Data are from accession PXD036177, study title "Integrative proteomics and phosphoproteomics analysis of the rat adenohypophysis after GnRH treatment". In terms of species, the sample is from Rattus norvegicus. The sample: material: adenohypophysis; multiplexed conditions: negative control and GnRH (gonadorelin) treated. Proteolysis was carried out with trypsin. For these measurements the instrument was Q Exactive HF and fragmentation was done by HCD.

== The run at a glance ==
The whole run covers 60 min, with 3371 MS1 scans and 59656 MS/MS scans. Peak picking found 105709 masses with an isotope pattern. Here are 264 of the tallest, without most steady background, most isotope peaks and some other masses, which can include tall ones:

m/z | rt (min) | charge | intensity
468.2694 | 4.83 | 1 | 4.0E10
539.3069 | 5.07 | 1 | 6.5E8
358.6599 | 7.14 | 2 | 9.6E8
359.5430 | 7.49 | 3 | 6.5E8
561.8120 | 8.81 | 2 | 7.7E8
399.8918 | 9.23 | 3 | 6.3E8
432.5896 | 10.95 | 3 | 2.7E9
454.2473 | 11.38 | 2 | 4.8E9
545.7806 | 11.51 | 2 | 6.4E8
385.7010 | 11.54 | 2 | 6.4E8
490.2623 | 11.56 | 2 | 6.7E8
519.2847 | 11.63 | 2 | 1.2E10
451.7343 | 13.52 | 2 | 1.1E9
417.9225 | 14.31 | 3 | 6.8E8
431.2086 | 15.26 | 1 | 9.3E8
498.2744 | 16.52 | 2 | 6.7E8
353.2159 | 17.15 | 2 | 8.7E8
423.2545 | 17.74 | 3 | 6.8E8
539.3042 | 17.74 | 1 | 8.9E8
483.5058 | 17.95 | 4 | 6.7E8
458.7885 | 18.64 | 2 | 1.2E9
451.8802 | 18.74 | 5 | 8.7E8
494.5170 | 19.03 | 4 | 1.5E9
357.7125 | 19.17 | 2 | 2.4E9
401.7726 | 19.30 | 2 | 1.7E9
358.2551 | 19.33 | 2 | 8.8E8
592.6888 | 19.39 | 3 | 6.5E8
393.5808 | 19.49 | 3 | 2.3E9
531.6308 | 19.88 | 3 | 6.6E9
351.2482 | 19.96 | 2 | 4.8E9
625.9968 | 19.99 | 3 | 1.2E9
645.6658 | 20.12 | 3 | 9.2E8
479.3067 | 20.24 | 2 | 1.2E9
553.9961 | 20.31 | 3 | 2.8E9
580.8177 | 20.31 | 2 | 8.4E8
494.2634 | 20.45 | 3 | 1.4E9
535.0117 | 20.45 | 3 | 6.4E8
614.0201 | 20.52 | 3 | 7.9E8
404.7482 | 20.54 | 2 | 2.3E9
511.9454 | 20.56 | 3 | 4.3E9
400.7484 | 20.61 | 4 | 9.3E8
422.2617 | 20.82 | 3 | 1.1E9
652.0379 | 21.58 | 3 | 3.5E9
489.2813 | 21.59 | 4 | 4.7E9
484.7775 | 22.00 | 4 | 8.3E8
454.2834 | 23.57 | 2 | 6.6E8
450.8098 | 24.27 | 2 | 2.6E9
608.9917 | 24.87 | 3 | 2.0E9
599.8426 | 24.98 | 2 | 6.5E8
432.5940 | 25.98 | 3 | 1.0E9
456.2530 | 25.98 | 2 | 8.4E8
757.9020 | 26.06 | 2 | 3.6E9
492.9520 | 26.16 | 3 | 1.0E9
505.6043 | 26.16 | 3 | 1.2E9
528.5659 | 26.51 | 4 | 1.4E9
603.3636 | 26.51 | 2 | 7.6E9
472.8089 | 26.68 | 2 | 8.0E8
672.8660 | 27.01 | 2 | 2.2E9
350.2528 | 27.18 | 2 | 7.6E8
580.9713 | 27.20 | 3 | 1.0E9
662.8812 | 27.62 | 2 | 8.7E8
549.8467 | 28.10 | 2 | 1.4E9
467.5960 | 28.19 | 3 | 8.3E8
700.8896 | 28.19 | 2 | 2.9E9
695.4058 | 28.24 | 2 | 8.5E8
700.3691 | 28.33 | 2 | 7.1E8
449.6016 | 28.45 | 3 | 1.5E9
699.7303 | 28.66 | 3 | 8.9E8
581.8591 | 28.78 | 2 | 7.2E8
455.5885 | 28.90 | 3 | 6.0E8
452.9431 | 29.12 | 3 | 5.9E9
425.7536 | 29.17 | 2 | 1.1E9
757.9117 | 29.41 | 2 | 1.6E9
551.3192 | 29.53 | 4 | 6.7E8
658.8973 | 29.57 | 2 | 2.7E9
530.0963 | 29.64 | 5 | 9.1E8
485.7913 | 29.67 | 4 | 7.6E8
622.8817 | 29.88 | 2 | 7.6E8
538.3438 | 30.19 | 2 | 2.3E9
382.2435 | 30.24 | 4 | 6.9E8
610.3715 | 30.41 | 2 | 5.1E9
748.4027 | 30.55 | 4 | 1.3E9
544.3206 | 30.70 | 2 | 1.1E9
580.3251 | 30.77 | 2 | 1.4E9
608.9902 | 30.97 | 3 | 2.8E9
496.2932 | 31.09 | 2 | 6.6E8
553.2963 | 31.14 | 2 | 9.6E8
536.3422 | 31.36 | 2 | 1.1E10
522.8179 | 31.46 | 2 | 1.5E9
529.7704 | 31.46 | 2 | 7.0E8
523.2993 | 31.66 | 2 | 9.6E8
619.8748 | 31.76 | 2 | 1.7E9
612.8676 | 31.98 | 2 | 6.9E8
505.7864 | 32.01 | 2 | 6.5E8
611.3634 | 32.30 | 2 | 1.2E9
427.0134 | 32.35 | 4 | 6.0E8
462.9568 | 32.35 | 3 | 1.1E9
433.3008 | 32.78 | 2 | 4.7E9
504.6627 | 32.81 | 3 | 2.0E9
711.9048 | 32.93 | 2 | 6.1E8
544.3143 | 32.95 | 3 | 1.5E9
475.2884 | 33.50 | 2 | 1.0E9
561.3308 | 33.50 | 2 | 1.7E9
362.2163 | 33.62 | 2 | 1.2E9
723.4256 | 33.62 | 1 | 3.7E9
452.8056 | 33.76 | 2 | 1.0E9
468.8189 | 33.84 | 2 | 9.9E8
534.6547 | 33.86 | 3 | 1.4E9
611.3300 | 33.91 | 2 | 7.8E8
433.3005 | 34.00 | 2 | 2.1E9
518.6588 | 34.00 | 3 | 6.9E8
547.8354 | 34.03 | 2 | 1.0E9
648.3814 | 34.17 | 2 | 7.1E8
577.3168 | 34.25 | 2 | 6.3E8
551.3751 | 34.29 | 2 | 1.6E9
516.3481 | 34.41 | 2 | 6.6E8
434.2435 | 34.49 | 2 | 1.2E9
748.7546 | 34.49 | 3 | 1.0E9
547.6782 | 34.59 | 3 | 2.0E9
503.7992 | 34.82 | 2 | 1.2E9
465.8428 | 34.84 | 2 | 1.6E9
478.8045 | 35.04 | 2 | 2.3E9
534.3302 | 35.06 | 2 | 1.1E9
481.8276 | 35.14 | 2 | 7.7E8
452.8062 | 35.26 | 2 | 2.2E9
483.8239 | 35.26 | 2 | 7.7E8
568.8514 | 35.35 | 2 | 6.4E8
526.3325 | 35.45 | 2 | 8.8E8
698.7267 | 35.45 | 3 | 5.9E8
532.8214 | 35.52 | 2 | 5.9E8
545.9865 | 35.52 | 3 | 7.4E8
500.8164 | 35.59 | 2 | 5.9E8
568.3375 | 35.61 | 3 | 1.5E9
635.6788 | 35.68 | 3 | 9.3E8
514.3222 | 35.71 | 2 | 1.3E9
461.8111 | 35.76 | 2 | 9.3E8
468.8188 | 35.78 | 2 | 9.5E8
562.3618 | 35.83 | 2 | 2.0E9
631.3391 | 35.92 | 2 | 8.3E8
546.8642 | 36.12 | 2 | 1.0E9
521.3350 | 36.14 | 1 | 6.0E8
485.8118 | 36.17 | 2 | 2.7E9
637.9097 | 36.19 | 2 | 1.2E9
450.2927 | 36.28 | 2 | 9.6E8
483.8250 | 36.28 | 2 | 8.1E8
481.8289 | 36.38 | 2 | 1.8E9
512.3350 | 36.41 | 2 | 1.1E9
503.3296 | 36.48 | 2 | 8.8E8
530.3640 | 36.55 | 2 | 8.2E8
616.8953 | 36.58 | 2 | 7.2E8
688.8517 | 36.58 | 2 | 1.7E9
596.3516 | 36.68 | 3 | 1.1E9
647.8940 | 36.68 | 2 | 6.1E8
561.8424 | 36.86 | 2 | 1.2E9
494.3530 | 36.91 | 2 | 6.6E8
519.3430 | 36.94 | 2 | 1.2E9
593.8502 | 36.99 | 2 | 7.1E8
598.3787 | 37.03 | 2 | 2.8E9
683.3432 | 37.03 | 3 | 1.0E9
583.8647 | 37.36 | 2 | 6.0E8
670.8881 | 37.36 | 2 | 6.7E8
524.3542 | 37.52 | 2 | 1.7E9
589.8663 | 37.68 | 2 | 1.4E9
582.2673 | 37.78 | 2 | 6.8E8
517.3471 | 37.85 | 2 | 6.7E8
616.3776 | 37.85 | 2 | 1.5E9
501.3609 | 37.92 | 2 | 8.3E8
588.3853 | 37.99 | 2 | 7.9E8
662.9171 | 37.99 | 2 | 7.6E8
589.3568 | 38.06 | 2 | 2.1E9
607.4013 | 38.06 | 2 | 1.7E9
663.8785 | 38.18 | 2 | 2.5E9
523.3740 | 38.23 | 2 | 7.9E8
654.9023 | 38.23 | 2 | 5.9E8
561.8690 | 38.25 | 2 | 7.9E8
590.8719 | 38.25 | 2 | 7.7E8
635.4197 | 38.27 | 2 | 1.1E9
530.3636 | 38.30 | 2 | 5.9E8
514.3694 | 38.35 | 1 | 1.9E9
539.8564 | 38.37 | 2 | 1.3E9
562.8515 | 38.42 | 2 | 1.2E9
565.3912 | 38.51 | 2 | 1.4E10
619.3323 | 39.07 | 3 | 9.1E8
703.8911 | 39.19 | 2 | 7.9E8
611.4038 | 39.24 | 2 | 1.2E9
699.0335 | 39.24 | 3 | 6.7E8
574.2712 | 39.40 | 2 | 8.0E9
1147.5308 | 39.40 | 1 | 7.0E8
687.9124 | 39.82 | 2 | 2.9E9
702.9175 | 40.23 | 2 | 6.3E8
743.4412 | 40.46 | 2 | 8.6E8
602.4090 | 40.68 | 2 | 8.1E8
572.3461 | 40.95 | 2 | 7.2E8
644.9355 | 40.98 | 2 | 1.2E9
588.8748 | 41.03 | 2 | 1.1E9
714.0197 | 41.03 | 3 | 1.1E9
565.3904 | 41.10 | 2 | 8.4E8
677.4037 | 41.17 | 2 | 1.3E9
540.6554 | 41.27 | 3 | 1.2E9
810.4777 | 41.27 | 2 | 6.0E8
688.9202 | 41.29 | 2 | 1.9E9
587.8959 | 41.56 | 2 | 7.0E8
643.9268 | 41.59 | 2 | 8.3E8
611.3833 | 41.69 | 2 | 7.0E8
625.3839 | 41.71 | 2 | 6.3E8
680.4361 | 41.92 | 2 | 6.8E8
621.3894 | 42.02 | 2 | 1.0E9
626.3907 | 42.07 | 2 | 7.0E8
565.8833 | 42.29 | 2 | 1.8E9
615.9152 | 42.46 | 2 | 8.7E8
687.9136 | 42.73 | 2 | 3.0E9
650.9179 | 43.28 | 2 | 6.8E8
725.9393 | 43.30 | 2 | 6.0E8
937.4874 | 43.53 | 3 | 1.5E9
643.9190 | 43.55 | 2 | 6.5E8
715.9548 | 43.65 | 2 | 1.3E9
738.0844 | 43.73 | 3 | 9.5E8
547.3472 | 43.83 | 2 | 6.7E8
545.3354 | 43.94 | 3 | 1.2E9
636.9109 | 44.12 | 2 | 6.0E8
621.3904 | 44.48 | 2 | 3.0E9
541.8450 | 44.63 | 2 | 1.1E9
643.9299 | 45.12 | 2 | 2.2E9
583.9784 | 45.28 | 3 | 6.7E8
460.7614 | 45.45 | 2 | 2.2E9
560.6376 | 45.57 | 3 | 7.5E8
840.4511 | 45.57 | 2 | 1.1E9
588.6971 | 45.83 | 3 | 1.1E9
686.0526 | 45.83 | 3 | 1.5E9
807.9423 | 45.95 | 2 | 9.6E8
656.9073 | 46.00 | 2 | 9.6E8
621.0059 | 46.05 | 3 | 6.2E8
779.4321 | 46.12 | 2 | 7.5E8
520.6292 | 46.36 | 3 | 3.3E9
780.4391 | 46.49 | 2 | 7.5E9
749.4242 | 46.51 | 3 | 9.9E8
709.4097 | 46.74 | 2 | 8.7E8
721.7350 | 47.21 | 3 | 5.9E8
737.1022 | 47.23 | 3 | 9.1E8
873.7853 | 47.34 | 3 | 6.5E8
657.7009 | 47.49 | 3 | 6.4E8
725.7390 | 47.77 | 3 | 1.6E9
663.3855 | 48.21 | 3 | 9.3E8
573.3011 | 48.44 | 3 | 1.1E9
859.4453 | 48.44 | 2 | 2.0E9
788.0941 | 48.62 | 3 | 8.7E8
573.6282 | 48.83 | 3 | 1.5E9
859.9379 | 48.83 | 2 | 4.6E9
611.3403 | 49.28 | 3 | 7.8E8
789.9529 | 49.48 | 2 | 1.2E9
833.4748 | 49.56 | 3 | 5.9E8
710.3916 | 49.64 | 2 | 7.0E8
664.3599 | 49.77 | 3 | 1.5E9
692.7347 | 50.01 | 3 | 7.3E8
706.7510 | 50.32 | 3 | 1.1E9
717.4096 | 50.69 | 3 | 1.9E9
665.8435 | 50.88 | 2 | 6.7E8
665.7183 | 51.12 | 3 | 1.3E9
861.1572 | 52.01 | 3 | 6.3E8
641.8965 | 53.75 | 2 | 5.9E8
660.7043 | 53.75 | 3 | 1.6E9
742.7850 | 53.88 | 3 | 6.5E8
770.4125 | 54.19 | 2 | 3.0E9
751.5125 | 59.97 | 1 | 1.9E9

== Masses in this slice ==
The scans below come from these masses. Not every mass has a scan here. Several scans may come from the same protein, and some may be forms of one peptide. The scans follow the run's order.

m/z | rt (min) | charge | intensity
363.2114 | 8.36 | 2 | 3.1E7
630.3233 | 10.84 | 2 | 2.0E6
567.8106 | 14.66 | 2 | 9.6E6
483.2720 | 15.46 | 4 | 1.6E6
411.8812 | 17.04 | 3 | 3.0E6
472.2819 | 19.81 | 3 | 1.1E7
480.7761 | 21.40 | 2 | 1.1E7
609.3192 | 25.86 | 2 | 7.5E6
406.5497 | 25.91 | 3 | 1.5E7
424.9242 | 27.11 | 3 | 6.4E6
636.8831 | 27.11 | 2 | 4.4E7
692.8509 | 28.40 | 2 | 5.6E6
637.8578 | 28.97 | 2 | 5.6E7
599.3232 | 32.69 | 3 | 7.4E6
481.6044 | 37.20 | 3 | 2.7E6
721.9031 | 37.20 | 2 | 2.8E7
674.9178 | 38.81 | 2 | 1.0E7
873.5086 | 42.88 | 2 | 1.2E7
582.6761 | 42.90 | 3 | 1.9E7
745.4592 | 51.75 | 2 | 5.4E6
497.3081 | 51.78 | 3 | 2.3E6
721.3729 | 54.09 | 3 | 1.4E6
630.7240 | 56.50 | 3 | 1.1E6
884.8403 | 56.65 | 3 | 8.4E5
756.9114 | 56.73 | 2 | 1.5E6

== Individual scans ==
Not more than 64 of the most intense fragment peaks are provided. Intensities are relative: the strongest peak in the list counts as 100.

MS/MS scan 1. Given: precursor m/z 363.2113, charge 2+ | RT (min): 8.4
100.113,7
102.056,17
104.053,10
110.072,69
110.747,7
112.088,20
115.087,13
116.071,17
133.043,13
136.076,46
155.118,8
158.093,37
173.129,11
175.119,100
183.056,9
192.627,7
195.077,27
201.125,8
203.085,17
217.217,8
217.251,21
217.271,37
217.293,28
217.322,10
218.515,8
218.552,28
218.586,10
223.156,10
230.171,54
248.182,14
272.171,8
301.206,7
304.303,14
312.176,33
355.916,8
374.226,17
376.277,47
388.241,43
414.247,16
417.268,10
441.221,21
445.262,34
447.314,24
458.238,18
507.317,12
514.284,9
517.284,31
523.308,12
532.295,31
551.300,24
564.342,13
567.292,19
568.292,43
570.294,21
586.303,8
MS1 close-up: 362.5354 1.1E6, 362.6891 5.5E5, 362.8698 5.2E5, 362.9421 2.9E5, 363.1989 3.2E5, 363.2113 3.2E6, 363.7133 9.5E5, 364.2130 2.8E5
Matches: none found

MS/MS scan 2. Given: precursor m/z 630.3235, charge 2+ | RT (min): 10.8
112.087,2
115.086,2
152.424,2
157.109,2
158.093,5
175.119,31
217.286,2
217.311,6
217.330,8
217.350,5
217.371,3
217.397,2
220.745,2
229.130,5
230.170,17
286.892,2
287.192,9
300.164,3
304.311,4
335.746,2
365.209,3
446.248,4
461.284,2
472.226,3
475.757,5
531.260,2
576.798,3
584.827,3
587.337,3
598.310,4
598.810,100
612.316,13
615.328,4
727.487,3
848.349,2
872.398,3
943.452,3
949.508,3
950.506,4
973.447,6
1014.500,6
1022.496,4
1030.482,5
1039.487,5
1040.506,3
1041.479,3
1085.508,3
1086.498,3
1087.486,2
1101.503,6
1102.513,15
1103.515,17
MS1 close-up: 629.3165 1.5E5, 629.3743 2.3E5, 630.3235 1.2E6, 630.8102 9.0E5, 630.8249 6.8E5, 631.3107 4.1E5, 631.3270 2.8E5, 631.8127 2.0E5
Matches:
1. (+229.16)-GPSSGPC(+57.02)AAAR | very high, 99%
From: Phosphatidylinositol 3,4,5-trisphosphate-dependent Rac exchanger 1 protein (Prex1, A0A8I6GLR6)
Annotated peaks:
mz,ion
175.119,y1+
973.447,y10+
287.192,b1+
615.328,b5+
872.398,b7+
943.452,b8+
1014.500,b9+
1085.508,b10+
157.109,y1-H2O+
158.093,y1-NH3+
229.130,y2-NH3+
300.164,y3-NH3+
587.337,a5+
112.087,Imm-R-NH3
230.170,tag ion

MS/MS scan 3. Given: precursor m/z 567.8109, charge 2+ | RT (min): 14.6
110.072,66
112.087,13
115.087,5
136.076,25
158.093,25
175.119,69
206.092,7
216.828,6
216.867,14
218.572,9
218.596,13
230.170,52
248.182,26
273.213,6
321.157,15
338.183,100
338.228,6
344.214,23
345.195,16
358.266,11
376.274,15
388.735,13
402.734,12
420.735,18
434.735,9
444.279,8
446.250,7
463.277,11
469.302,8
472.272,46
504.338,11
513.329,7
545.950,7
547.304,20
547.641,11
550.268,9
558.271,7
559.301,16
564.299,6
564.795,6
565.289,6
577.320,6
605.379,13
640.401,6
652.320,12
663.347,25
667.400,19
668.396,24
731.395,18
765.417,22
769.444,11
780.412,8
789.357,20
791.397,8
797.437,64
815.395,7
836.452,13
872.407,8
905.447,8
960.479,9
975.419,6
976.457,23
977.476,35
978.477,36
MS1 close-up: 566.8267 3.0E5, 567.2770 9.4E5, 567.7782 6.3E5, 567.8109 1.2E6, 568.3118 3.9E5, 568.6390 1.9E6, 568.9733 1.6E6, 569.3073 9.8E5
Matches:
1. (+229.16)-NQPVEYR | very high, 98%
From: Cytoplasmic dynein 2 heavy chain 1 (Dync2h1, Q9JJ79)
Annotated peaks:
mz,ion
175.119,y1+
338.183,y2+
663.347,y5+
344.214,b1+
472.272,b2+
668.396,b4+
797.437,b5+
158.093,y1-NH3+
321.157,y2-NH3+
780.412,b5-NH3+
444.279,a2+
640.401,a4+
769.444,a5+
559.301,prec-NH3++
112.087,Imm-R-NH3
136.076,Imm-Y
230.170,tag ion

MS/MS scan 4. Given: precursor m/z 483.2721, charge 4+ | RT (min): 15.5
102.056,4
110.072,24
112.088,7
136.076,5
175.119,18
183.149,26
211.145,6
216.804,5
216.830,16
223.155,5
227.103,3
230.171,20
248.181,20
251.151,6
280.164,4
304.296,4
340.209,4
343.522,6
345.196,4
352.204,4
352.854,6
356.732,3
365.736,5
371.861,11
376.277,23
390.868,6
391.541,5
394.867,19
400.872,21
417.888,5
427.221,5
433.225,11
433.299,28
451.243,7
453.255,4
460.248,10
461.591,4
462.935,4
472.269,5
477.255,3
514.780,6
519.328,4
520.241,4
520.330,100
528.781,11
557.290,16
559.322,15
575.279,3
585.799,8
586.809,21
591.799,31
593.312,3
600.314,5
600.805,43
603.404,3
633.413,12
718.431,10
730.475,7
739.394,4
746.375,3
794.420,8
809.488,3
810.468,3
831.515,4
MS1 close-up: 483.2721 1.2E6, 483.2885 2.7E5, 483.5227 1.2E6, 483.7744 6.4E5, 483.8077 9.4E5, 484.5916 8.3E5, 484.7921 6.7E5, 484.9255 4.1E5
Matches:
1. (+229.16)-C(+57.02)RGIPGDASGPLSGK(+229.16) | high, 85%
From: Cytoplasmic dynein 2 heavy chain 1 (Dync2h1, Q9JJ79)
Annotated peaks:
mz,ion
376.277,y1+
433.299,y2+
520.330,y3+
633.413,y4+
730.475,y5+
365.736,y5++
528.781,b8++
600.805,b10++
356.732,y5-H2O++
591.799,b10-H2O++
112.088,Imm-R-NH3
230.171,tag ion

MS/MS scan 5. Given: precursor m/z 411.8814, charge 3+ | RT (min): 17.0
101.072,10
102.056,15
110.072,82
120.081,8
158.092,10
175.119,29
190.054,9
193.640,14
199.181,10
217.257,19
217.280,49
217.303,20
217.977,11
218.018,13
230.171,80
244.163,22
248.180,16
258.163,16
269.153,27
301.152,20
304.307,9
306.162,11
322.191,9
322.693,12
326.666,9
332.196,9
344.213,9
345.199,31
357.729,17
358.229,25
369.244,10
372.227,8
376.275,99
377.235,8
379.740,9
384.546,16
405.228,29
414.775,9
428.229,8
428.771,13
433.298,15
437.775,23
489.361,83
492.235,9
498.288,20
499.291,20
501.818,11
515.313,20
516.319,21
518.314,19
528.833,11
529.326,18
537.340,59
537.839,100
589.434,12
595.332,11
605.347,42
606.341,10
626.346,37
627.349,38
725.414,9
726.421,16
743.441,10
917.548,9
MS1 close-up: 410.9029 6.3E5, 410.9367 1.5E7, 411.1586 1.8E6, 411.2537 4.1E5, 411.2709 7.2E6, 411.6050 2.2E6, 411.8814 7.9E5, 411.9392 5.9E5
Matches:
1. (+229.16)-DM(+15.99)HSLVMR | very high, 99%
From: SPRY domain-containing protein 7 (Spryd7, Q5M7T2)
Annotated peaks:
mz,ion
175.119,y1+
306.162,y2+
405.228,y3+
518.314,y4+
605.347,y5+
345.199,b1+
492.235,b2+
158.092,y1-NH3+
110.072,Imm-H
230.171,tag ion

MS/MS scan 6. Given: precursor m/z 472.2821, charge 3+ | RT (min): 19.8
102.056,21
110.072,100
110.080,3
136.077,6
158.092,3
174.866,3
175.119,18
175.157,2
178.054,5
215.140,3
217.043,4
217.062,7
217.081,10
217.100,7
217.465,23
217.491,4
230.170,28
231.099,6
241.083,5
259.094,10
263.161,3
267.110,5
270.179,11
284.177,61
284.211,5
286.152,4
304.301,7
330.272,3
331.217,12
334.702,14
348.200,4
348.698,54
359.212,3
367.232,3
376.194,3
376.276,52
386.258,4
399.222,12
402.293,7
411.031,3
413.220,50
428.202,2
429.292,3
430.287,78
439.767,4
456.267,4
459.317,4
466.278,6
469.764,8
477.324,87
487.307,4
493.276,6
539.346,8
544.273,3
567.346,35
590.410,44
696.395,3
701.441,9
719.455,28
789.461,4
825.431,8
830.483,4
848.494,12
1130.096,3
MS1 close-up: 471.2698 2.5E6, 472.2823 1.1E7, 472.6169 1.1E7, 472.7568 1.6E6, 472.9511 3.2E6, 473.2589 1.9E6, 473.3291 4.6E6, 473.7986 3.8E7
Matches:
1. (+229.16)-TVHEELTK(+229.16) | very high, 99%
From: Dedicator of cytokinesis 9 (Dock9, F1LSM8)
Annotated peaks:
mz,ion
376.276,y1+
477.324,y2+
590.410,y3+
719.455,y4+
848.494,y5+
493.276,y6++
331.217,b1+
430.287,b2+
567.346,b3+
284.177,b3++
696.395,b4+
348.698,b4++
825.431,b5+
413.220,b5++
469.764,b6++
459.317,y2-H2O+
701.441,y4-H2O+
830.483,y5-H2O+
402.293,a2+
539.346,a3+
466.278,prec-H2O+++
215.140,internal LT
231.099,internal EE-CO
241.083,internal EE-H2O
259.094,internal EE
267.110,internal HE
102.056,Imm-E
110.072,Imm-H
230.170,tag ion

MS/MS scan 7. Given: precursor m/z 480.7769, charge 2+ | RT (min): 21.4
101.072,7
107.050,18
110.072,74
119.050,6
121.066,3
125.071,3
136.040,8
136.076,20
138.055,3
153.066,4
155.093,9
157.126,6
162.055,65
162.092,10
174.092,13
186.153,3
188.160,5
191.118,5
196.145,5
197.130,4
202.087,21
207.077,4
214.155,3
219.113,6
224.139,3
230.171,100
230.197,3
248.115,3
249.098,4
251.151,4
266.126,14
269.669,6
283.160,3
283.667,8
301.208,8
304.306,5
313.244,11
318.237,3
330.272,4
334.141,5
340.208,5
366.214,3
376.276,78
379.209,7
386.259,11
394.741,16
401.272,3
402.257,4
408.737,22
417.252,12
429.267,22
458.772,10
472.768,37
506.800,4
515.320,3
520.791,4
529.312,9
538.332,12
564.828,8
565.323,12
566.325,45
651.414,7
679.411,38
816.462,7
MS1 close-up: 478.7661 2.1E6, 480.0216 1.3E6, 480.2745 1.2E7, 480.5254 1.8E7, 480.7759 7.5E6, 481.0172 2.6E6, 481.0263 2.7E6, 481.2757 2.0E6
Matches: no reliable match

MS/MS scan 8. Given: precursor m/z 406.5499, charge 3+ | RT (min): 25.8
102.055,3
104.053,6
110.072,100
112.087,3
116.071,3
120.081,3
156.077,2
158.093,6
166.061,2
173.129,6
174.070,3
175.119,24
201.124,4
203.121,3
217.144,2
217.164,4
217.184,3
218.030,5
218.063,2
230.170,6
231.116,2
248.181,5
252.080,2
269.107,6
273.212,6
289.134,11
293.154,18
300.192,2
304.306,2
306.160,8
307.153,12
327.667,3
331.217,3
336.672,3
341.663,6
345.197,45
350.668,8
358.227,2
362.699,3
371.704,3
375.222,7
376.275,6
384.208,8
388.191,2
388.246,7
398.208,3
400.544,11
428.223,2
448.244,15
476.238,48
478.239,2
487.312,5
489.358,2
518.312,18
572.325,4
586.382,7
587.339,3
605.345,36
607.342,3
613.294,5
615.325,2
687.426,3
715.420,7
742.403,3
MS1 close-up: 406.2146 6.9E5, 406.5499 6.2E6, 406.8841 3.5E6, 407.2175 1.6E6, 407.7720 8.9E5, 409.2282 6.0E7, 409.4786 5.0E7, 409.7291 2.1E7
Relative to scan 5, the neutral mass is about 15.99 Da lighter. Shared peaks include scan 5's b1+, y1+, y2+, y4+ and y5+. Shifted by that mass: that scan's b2+ to 476.238.
Matches:
1. (+229.16)-DMHSLVMR | very high, 99%
From: SPRY domain-containing protein 7 (Spryd7, Q5M7T2)
Annotated peaks:
mz,ion
175.119,y1+
306.160,y2+
518.312,y4+
605.345,y5+
742.403,y6+
371.704,y6++
345.197,b1+
476.238,b2+
613.294,b3+
307.153,b3++
350.668,b4++
158.093,y1-NH3+
289.134,y2-NH3+
587.339,y5-H2O+
362.699,y6-H2O++
428.223,y7-H2O++
341.663,b4-H2O++
398.208,b5-H2O++
448.244,a2+
400.544,prec-H2O+++
173.129,internal SL-CO
201.124,internal SL
203.121,internal VM-CO
231.116,internal VM
269.107,internal MH
300.192,internal SLV
104.053,Imm-M
110.072,Imm-H
112.087,Imm-R-NH3
230.170,tag ion

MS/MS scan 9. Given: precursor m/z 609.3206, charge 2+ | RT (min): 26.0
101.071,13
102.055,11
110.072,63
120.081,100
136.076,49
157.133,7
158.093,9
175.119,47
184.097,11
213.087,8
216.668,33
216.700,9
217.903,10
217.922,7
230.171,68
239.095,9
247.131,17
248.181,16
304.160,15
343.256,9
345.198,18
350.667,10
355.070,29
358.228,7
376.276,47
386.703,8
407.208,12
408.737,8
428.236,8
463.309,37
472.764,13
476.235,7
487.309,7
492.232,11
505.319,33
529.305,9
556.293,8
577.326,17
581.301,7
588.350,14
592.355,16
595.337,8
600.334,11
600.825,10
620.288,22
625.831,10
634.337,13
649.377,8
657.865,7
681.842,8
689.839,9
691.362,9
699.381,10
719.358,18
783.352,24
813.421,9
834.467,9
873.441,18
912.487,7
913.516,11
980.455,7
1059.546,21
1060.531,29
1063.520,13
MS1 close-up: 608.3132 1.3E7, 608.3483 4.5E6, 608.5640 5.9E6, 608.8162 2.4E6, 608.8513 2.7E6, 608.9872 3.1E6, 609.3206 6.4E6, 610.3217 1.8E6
The same neutral mass as scan 8, in a different charge state and at about the same time. Shared peaks include that scan's b1+, b2+, b4++ and y1+.
Matches:
1. (+229.16)-DMHSLVMR | very high, 99%
From: SPRY domain-containing protein 7 (Spryd7, Q5M7T2)
Annotated peaks:
mz,ion
175.119,y1+
873.441,y7+
345.198,b1+
476.235,b2+
350.667,b4++
813.421,b5+
407.208,b5++
912.487,b6+
158.093,y1-NH3+
110.072,Imm-H
230.171,tag ion

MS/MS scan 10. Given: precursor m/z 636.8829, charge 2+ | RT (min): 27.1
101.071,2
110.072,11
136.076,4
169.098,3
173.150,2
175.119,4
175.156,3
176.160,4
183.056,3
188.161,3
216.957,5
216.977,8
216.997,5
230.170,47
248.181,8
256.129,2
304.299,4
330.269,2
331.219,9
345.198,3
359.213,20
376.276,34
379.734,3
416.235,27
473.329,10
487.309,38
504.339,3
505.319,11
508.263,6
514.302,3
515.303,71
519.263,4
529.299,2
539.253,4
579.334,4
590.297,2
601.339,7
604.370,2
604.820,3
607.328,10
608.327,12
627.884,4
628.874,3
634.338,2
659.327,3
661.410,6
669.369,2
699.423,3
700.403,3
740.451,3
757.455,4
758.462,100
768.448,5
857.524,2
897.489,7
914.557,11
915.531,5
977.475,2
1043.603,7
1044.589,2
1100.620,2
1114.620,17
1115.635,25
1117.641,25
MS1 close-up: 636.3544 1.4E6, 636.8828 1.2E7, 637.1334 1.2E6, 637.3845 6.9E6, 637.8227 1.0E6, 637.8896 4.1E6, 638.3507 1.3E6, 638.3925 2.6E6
Matches:
1. (+229.16)-EGVPGVEK(+229.16) | very high, 99%
From: AP-3 complex subunit delta-1 (Ap3d1, F7F0K5)
Annotated peaks:
mz,ion
376.276,y1+
505.319,y2+
661.410,y4+
758.462,y5+
379.734,y5++
857.524,y6+
914.557,y7+
359.213,b1+
416.235,b2+
515.303,b3+
768.448,b6+
897.489,b7+
740.451,y5-H2O+
331.219,a1+
487.309,a3+
230.170,tag ion

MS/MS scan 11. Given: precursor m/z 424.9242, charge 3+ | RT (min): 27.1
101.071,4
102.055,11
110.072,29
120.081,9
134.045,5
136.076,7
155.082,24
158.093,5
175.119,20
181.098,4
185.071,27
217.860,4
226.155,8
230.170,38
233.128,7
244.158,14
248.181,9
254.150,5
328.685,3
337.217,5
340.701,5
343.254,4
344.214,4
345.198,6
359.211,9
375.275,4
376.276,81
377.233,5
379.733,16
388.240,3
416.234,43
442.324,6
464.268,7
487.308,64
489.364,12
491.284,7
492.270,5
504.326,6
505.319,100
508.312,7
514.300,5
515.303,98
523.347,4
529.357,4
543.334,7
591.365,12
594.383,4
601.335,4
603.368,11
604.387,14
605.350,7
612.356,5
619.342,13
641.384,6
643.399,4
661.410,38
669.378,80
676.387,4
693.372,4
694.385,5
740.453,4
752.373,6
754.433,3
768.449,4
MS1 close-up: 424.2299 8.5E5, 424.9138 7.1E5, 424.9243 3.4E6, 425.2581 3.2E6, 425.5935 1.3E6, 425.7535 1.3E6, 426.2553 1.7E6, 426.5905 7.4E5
Same neutral mass as scan 10, in a different charge state and at about the same time. Shared peaks include scan 10's b1+, b2+, b3+, b6+, y1+, y2+, y4+ and y5++.
Matches:
1. (+229.16)-EGVPGVEK(+229.16) | very high, 99%
From: AP-3 complex subunit delta-1 (Ap3d1, F7F0K5)
Annotated peaks:
mz,ion
376.276,y1+
505.319,y2+
604.387,y3+
661.410,y4+
379.733,y5++
359.211,b1+
416.234,b2+
515.303,b3+
612.356,b4+
669.378,b5+
768.449,b6+
244.158,y2-H2O++
643.399,y4-H2O+
740.453,y5-H2O+
388.240,a2+
487.308,a3+
641.384,a5+
155.082,internal PG
254.150,internal GVP
102.055,Imm-E
230.170,tag ion

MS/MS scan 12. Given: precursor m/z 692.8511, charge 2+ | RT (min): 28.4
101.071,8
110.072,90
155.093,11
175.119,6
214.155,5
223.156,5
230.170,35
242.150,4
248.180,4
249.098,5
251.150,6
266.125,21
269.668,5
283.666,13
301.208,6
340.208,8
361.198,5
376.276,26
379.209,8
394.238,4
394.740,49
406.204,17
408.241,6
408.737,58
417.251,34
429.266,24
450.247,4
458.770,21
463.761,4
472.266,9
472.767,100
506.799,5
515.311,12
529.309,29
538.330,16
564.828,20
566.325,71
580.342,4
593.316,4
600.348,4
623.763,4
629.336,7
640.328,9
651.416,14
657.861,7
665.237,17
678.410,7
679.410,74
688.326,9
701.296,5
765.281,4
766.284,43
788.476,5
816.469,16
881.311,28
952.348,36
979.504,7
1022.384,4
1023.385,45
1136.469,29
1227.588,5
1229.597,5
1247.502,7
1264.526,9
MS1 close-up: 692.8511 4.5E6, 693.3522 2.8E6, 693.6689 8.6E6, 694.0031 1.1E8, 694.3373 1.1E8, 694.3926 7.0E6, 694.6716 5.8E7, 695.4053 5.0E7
Matches:
1. (+229.16)-SFELTGDGSSR | high, 90%
From: Coiled-coil domain containing 92 (Ccdc92, A0ABK0LGU1)
Annotated peaks:
mz,ion
175.119,y1+
406.204,y4+
593.316,b3+
979.504,b7+
230.170,tag ion

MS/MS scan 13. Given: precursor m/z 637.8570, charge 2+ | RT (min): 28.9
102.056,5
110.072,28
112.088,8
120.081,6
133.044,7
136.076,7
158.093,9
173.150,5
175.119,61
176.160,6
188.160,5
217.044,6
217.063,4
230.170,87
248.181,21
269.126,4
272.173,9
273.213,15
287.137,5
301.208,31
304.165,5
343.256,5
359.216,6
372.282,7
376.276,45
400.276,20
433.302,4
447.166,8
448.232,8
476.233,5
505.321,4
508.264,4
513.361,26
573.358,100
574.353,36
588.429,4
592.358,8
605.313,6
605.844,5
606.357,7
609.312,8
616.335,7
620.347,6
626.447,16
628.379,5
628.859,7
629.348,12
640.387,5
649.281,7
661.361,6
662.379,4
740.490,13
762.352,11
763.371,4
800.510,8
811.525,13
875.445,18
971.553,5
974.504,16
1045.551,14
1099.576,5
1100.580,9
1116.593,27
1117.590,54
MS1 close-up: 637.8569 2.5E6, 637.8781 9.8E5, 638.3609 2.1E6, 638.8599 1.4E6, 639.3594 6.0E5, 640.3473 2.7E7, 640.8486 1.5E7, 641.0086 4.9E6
Matches:
1. (+229.16)-AVLINAC(+57.02)ER | very high, 99%
From: Transmembrane protein 59-like (Tmem59l, Q5HZE8)
Annotated peaks:
mz,ion
175.119,y1+
304.165,y2+
649.281,y5+
762.352,y6+
875.445,y7+
974.504,y8+
301.208,b1+
400.276,b2+
513.361,b3+
626.447,b4+
740.490,b5+
811.525,b6+
971.553,b7+
1100.580,b8+
158.093,y1-NH3+
287.137,y2-NH3+
447.166,y3-NH3+
273.213,a1+
372.282,a2+
628.859,prec-H2O++
629.348,prec-NH3++
102.056,Imm-E
112.088,Imm-R-NH3
133.044,Imm-C(cam)
230.170,tag ion

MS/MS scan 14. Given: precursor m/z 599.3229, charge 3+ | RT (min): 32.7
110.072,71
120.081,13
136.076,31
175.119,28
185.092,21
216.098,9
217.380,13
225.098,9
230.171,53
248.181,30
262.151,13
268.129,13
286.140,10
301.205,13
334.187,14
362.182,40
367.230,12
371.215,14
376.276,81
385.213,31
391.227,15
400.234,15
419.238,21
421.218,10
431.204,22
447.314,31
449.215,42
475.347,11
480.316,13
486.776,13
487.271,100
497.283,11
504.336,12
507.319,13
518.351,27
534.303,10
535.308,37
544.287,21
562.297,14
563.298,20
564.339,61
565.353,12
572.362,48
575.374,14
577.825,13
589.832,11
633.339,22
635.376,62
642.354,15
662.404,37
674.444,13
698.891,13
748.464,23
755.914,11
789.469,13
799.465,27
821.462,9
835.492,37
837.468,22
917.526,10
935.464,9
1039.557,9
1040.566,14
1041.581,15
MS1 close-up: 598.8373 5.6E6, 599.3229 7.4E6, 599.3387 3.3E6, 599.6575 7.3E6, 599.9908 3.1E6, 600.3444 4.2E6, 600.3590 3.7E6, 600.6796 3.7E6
Matches:
1. (+42.01)-AATNLENQLHSAQK(+229.16) | very high, 99%
From: Coiled-coil domain containing 92 (Ccdc92, A0ABK0LGU1)
Annotated peaks:
mz,ion
376.276,y1+
504.336,y2+
575.374,y3+
662.404,y4+
799.465,y5+
400.234,y5++
577.825,y8++
642.354,y9++
698.891,y10++
755.914,y11++
185.092,b2+
286.140,b3+
391.227,y5-H2O++
633.339,y9-H2O++
268.129,b3-H2O+
110.072,Imm-H
230.171,tag ion

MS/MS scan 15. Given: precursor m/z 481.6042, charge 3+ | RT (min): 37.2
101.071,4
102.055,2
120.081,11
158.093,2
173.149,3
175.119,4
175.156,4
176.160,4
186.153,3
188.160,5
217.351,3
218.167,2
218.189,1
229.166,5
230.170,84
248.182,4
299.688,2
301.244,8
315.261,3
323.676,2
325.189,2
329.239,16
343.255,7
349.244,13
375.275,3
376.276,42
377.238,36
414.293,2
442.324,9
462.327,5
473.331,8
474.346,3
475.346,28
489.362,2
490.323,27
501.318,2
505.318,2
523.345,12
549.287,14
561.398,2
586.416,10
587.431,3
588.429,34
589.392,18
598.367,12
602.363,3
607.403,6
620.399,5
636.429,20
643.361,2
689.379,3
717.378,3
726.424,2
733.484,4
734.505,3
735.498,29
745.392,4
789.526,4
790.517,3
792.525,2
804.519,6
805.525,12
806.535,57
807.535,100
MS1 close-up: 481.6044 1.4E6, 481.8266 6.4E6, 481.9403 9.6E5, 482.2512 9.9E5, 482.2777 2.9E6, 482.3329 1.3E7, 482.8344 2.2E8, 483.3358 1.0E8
Matches:
1. (+229.16)-GFDPAQPLNVR | high, 90%
From: Nucleoporin 160 (Nup160, D3ZBL6)
Annotated peaks:
mz,ion
175.119,y1+
501.318,y4+
598.367,y5+
299.688,y5++
726.424,y6+
549.287,b3+
717.378,b5+
158.093,y1-NH3+
689.379,a5+
101.071,Imm-Q
120.081,Imm-F
230.170,tag ion

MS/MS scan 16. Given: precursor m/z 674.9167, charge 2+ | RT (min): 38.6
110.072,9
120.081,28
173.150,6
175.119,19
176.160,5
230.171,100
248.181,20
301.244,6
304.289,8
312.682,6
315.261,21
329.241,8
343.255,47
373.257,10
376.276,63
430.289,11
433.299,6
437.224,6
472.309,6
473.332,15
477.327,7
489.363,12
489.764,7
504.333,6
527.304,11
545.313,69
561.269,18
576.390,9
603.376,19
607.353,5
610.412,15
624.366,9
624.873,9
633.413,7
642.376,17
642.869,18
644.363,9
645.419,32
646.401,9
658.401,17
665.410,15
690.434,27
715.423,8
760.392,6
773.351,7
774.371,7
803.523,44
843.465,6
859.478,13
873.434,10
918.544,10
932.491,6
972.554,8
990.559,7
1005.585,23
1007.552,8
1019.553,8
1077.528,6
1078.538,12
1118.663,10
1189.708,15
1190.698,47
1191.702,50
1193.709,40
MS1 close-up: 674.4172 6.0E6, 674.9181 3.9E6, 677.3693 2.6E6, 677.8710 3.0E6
Matches: no reliable match

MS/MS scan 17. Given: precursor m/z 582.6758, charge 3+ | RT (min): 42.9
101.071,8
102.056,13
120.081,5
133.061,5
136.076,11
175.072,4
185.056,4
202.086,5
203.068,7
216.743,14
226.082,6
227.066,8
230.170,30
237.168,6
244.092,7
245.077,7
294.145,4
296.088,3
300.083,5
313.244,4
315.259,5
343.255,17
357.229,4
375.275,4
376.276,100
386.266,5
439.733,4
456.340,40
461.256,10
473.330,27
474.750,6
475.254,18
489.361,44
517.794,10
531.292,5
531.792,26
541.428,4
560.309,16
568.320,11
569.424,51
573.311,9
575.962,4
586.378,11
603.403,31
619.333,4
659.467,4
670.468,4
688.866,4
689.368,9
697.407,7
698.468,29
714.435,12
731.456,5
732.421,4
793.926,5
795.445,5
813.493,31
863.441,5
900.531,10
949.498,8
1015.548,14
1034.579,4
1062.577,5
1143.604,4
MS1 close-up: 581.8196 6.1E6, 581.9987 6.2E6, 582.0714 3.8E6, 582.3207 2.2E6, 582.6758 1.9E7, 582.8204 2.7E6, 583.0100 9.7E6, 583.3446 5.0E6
Matches:
1. (+229.16)-ILIEDSDQNLK(+229.16) | very high, 99%
From: AP-3 complex subunit delta-1 (Ap3d1, F7F0K5)
Annotated peaks:
mz,ion
376.276,y1+
489.361,y2+
603.403,y3+
731.456,y4+
343.255,b1+
456.340,b2+
569.424,b3+
698.468,b4+
813.493,b5+
900.531,b6+
1015.548,b7+
1143.604,b8+
586.378,y3-NH3+
714.435,y4-NH3+
315.259,a1+
541.428,a3+
670.468,a4+
175.072,internal DS-CO
185.056,internal DS-H2O
203.068,internal DS
227.066,internal ED-H2O
244.092,internal DQ
245.077,internal ED
101.071,Imm-Q
102.056,Imm-E
230.170,tag ion

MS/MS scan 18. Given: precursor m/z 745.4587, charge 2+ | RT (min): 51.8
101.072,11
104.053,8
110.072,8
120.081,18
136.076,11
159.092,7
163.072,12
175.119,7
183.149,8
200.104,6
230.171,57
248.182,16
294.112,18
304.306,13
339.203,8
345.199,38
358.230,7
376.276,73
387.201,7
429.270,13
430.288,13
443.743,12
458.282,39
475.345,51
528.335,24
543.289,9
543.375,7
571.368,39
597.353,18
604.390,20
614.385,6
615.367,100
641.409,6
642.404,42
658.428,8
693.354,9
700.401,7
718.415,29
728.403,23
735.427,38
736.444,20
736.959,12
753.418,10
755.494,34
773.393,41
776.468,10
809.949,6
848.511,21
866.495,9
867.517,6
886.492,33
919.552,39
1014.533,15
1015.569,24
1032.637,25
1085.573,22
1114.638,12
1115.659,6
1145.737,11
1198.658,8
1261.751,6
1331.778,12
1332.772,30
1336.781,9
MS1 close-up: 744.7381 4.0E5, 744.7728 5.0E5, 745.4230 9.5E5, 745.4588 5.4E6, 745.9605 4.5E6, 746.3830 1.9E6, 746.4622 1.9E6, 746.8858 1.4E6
Matches:
1. (+229.16)-DILALMEVK(+229.16) | very high, 99%
From: THAP domain-containing protein 11 (Thap11, D3ZHX2)
Annotated peaks:
mz,ion
376.276,y1+
475.345,y2+
604.390,y3+
735.427,y4+
848.511,y5+
919.552,y6+
1032.637,y7+
1145.737,y8+
345.199,b1+
458.282,b2+
571.368,b3+
642.404,b4+
755.494,b5+
1015.569,b7+
1114.638,b8+
430.288,a2+
543.375,a3+
736.444,prec-H2O++
104.053,Imm-M
230.171,tag ion

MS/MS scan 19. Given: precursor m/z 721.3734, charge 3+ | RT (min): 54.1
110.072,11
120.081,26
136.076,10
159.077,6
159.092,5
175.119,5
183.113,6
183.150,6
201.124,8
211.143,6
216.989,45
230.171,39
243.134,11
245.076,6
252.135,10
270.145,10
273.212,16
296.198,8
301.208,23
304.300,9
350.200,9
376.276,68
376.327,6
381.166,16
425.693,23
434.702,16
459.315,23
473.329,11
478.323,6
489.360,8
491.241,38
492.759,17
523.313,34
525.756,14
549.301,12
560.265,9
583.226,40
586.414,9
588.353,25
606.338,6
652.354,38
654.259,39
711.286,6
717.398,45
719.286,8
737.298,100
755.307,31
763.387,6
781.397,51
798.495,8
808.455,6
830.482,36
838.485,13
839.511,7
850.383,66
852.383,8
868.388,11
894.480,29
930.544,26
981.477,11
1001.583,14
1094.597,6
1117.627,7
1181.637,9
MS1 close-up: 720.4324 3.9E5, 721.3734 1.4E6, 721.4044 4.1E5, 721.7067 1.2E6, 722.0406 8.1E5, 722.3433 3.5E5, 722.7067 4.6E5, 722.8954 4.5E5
Matches:
1. (+229.16)-C(+47.98)SDATLLSSLLEEM(+15.99)K(+229.16) | high, 90%
From: AP-3 complex subunit delta-1 (Ap3d1, F7F0K5)
Annotated peaks:
mz,ion
376.276,y1+
523.313,y2+
652.354,y3+
781.397,y4+
894.480,y5+
1094.597,y7+
1181.637,y8+
381.166,b1+
583.226,b3+
654.259,b4+
755.307,b5+
868.388,b6+
981.477,b7+
459.315,y2-CH4SO+
588.353,y3-CH4SO+
717.398,y4-CH4SO+
763.387,y4-H2O+
830.482,y5-CH4SO+
1117.627,y8-CH4SO+
737.298,b5-H2O+
850.383,b6-H2O+
183.113,internal LS-H2O
201.124,internal LS
243.134,internal LE
230.171,tag ion

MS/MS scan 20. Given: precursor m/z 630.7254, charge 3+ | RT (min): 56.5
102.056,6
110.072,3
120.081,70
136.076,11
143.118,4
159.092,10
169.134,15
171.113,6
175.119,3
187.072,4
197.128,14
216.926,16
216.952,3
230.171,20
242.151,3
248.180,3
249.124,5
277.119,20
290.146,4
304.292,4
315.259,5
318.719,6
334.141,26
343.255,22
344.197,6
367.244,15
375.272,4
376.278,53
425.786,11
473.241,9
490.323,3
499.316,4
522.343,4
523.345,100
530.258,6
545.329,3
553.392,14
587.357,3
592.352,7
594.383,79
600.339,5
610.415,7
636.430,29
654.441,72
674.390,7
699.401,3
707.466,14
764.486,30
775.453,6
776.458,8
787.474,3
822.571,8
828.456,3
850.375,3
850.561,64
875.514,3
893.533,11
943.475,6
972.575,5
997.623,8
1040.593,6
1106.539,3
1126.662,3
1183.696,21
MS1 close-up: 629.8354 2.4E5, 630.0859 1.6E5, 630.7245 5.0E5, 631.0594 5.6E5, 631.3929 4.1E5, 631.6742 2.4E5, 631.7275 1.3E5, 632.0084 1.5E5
Matches:
1. (+229.16)-LPLTPVFEGLAFK(+229.16) | very high, 99%
From: Nucleoporin 160 (Nup160, D3ZBL6)
Annotated peaks:
mz,ion
376.278,y1+
523.345,y2+
594.383,y3+
707.466,y4+
764.486,y5+
893.533,y6+
1040.593,y7+
343.255,b1+
553.392,b3+
654.441,b4+
850.561,b6+
997.623,b7+
1126.662,b8+
1183.696,b9+
875.514,y6-H2O+
636.430,b4-H2O+
315.259,a1+
822.571,a6+
143.118,internal GL-CO
169.134,internal PV-CO
171.113,internal GL
187.072,internal EG
197.128,internal PV
242.151,internal GLA
249.124,internal FE-CO
277.119,internal FE
334.141,internal FEG
344.197,internal PVF
473.241,internal PVFE
530.258,internal PVFEG
102.056,Imm-E
120.081,Imm-F
230.171,tag ion

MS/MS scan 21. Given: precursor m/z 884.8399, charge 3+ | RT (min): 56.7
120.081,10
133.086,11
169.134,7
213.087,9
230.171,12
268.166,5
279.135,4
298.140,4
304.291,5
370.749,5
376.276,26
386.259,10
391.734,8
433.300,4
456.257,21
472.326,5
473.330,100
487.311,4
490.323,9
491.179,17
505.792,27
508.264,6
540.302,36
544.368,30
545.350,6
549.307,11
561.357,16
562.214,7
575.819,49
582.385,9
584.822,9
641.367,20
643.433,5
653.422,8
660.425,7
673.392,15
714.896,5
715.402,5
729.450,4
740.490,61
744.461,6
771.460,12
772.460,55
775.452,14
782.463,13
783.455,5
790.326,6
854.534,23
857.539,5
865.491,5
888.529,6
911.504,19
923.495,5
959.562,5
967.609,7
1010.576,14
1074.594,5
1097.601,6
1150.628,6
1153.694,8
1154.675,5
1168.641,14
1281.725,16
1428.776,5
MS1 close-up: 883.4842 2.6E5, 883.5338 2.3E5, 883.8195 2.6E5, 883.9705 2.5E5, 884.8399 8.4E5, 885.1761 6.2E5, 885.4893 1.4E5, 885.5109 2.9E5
Matches:
1. (+229.16)-GVPVAEEVSALFAGELNPVAPK(+229.16) | very high, 99%
From: AP-3 complex subunit delta-1 (Ap3d1, F7F0K5)
Annotated peaks:
mz,ion
376.276,y1+
473.330,y2+
544.368,y3+
643.433,y4+
740.490,y5+
370.749,y5++
854.534,y6+
967.609,y7+
1153.694,y9+
386.259,b2+
582.385,b4+
653.422,b5+
782.463,b6+
911.504,b7+
1010.576,b8+
1097.601,b9+
1168.641,b10+
1281.725,b11+
1428.776,b12+
1150.628,b10-H2O+
268.166,internal PVA
120.081,Imm-F
230.171,tag ion

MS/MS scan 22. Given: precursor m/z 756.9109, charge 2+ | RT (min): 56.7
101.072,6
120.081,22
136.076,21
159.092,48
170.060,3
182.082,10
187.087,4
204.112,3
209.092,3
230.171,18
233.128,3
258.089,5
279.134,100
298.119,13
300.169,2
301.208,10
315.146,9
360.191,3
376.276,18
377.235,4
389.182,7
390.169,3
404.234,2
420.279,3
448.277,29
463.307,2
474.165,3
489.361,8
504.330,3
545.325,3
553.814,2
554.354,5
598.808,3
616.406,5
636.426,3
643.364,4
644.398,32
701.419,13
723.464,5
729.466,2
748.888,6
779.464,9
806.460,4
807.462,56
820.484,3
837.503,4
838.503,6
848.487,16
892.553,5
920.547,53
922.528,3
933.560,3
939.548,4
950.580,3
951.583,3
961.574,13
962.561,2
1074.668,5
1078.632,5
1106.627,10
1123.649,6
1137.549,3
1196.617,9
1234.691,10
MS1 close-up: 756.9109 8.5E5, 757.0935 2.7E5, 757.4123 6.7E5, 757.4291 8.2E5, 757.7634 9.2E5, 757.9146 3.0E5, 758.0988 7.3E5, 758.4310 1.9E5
Matches:
1. (+229.16)-AFPVYLWQPY | very high, 99%
From: Protein Niban 1 (Niban1, Q9ESN0)
Annotated peaks:
mz,ion
182.082,y1+
279.134,y2+
301.208,b1+
448.277,b2+
545.325,b3+
644.398,b4+
807.462,b5+
920.547,b6+
1106.627,b7+
1234.691,b8+
389.182,y3-H2O+
390.169,y3-NH3+
420.279,a2+
616.406,a4+
779.464,a5+
892.553,a6+
1078.632,a7+
300.169,internal LW
315.146,internal WQ
360.191,internal PVY
101.072,Imm-Q
120.081,Imm-F
136.076,Imm-Y
159.092,Imm-W
230.171,tag ion

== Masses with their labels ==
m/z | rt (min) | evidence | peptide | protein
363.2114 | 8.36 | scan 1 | not assigned | -
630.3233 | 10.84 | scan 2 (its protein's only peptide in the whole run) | (+229.16)-GPSSGPC(+57.02)AAAR | Prex1 (rests on one peptide)
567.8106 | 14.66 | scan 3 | (+229.16)-NQPVEYR | Dync2h1
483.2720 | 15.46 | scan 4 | (+229.16)-C(+57.02)RGIPGDASGPLSGK(+229.16) | Dync2h1
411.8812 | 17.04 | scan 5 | (+229.16)-DM(+15.99)HSLVMR | Spryd7
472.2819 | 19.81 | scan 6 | (+229.16)-TVHEELTK(+229.16) | Dock9
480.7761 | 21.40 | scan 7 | not assigned | -
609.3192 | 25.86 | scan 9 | (+229.16)-DMHSLVMR | Spryd7
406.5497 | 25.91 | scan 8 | (+229.16)-DMHSLVMR | Spryd7
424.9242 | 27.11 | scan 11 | (+229.16)-EGVPGVEK(+229.16) | Ap3d1
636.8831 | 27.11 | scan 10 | (+229.16)-EGVPGVEK(+229.16) | Ap3d1
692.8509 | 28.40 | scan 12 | (+229.16)-SFELTGDGSSR | Ccdc92
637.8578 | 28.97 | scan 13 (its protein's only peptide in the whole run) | (+229.16)-AVLINAC(+57.02)ER | Tmem59l (rests on one peptide)
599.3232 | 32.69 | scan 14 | (+42.01)-AATNLENQLHSAQK(+229.16) | Ccdc92
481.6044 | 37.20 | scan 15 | (+229.16)-GFDPAQPLNVR | Nup160
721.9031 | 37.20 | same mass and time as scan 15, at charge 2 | (+229.16)-GFDPAQPLNVR | Nup160
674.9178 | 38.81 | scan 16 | not assigned | -
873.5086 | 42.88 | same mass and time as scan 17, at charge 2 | (+229.16)-ILIEDSDQNLK(+229.16) | Ap3d1
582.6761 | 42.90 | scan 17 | (+229.16)-ILIEDSDQNLK(+229.16) | Ap3d1
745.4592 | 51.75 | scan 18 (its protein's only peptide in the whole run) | (+229.16)-DILALMEVK(+229.16) | Thap11 (rests on one peptide)
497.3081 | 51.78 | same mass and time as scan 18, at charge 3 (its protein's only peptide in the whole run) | (+229.16)-DILALMEVK(+229.16) | Thap11 (rests on one peptide)
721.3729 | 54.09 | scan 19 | (+229.16)-C(+47.98)SDATLLSSLLEEM(+15.99)K(+229.16) | Ap3d1
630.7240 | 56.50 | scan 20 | (+229.16)-LPLTPVFEGLAFK(+229.16) | Nup160
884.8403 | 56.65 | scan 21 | (+229.16)-GVPVAEEVSALFAGELNPVAPK(+229.16) | Ap3d1
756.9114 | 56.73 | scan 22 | (+229.16)-AFPVYLWQPY | Niban1

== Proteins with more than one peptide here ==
- Scans 3 and 4: 2 peptides of Cytoplasmic dynein 2 heavy chain 1 (Dync2h1, Q9JJ79). These scans cover residues 463-477 and 2132-2138 of its 4306 residues.
- Scans 10, 11, 17, 19 and 21: 4 peptides of AP-3 complex subunit delta-1 (Ap3d1, F7F0K5). These scans cover residues 310-320, 589-610, 829-836 and 1184-1198 of its 1204 residues.
- Scans 12 and 14: 2 peptides of Coiled-coil domain containing 92 (Ccdc92, A0ABK0LGU1). These scans cover residues 2-15 and 53-63 of its 331 residues.
- Scans 15 and 20: 2 peptides of Nucleoporin 160 (Nup160, D3ZBL6). These scans cover residues 660-670 and 1207-1219 of its 1406 residues.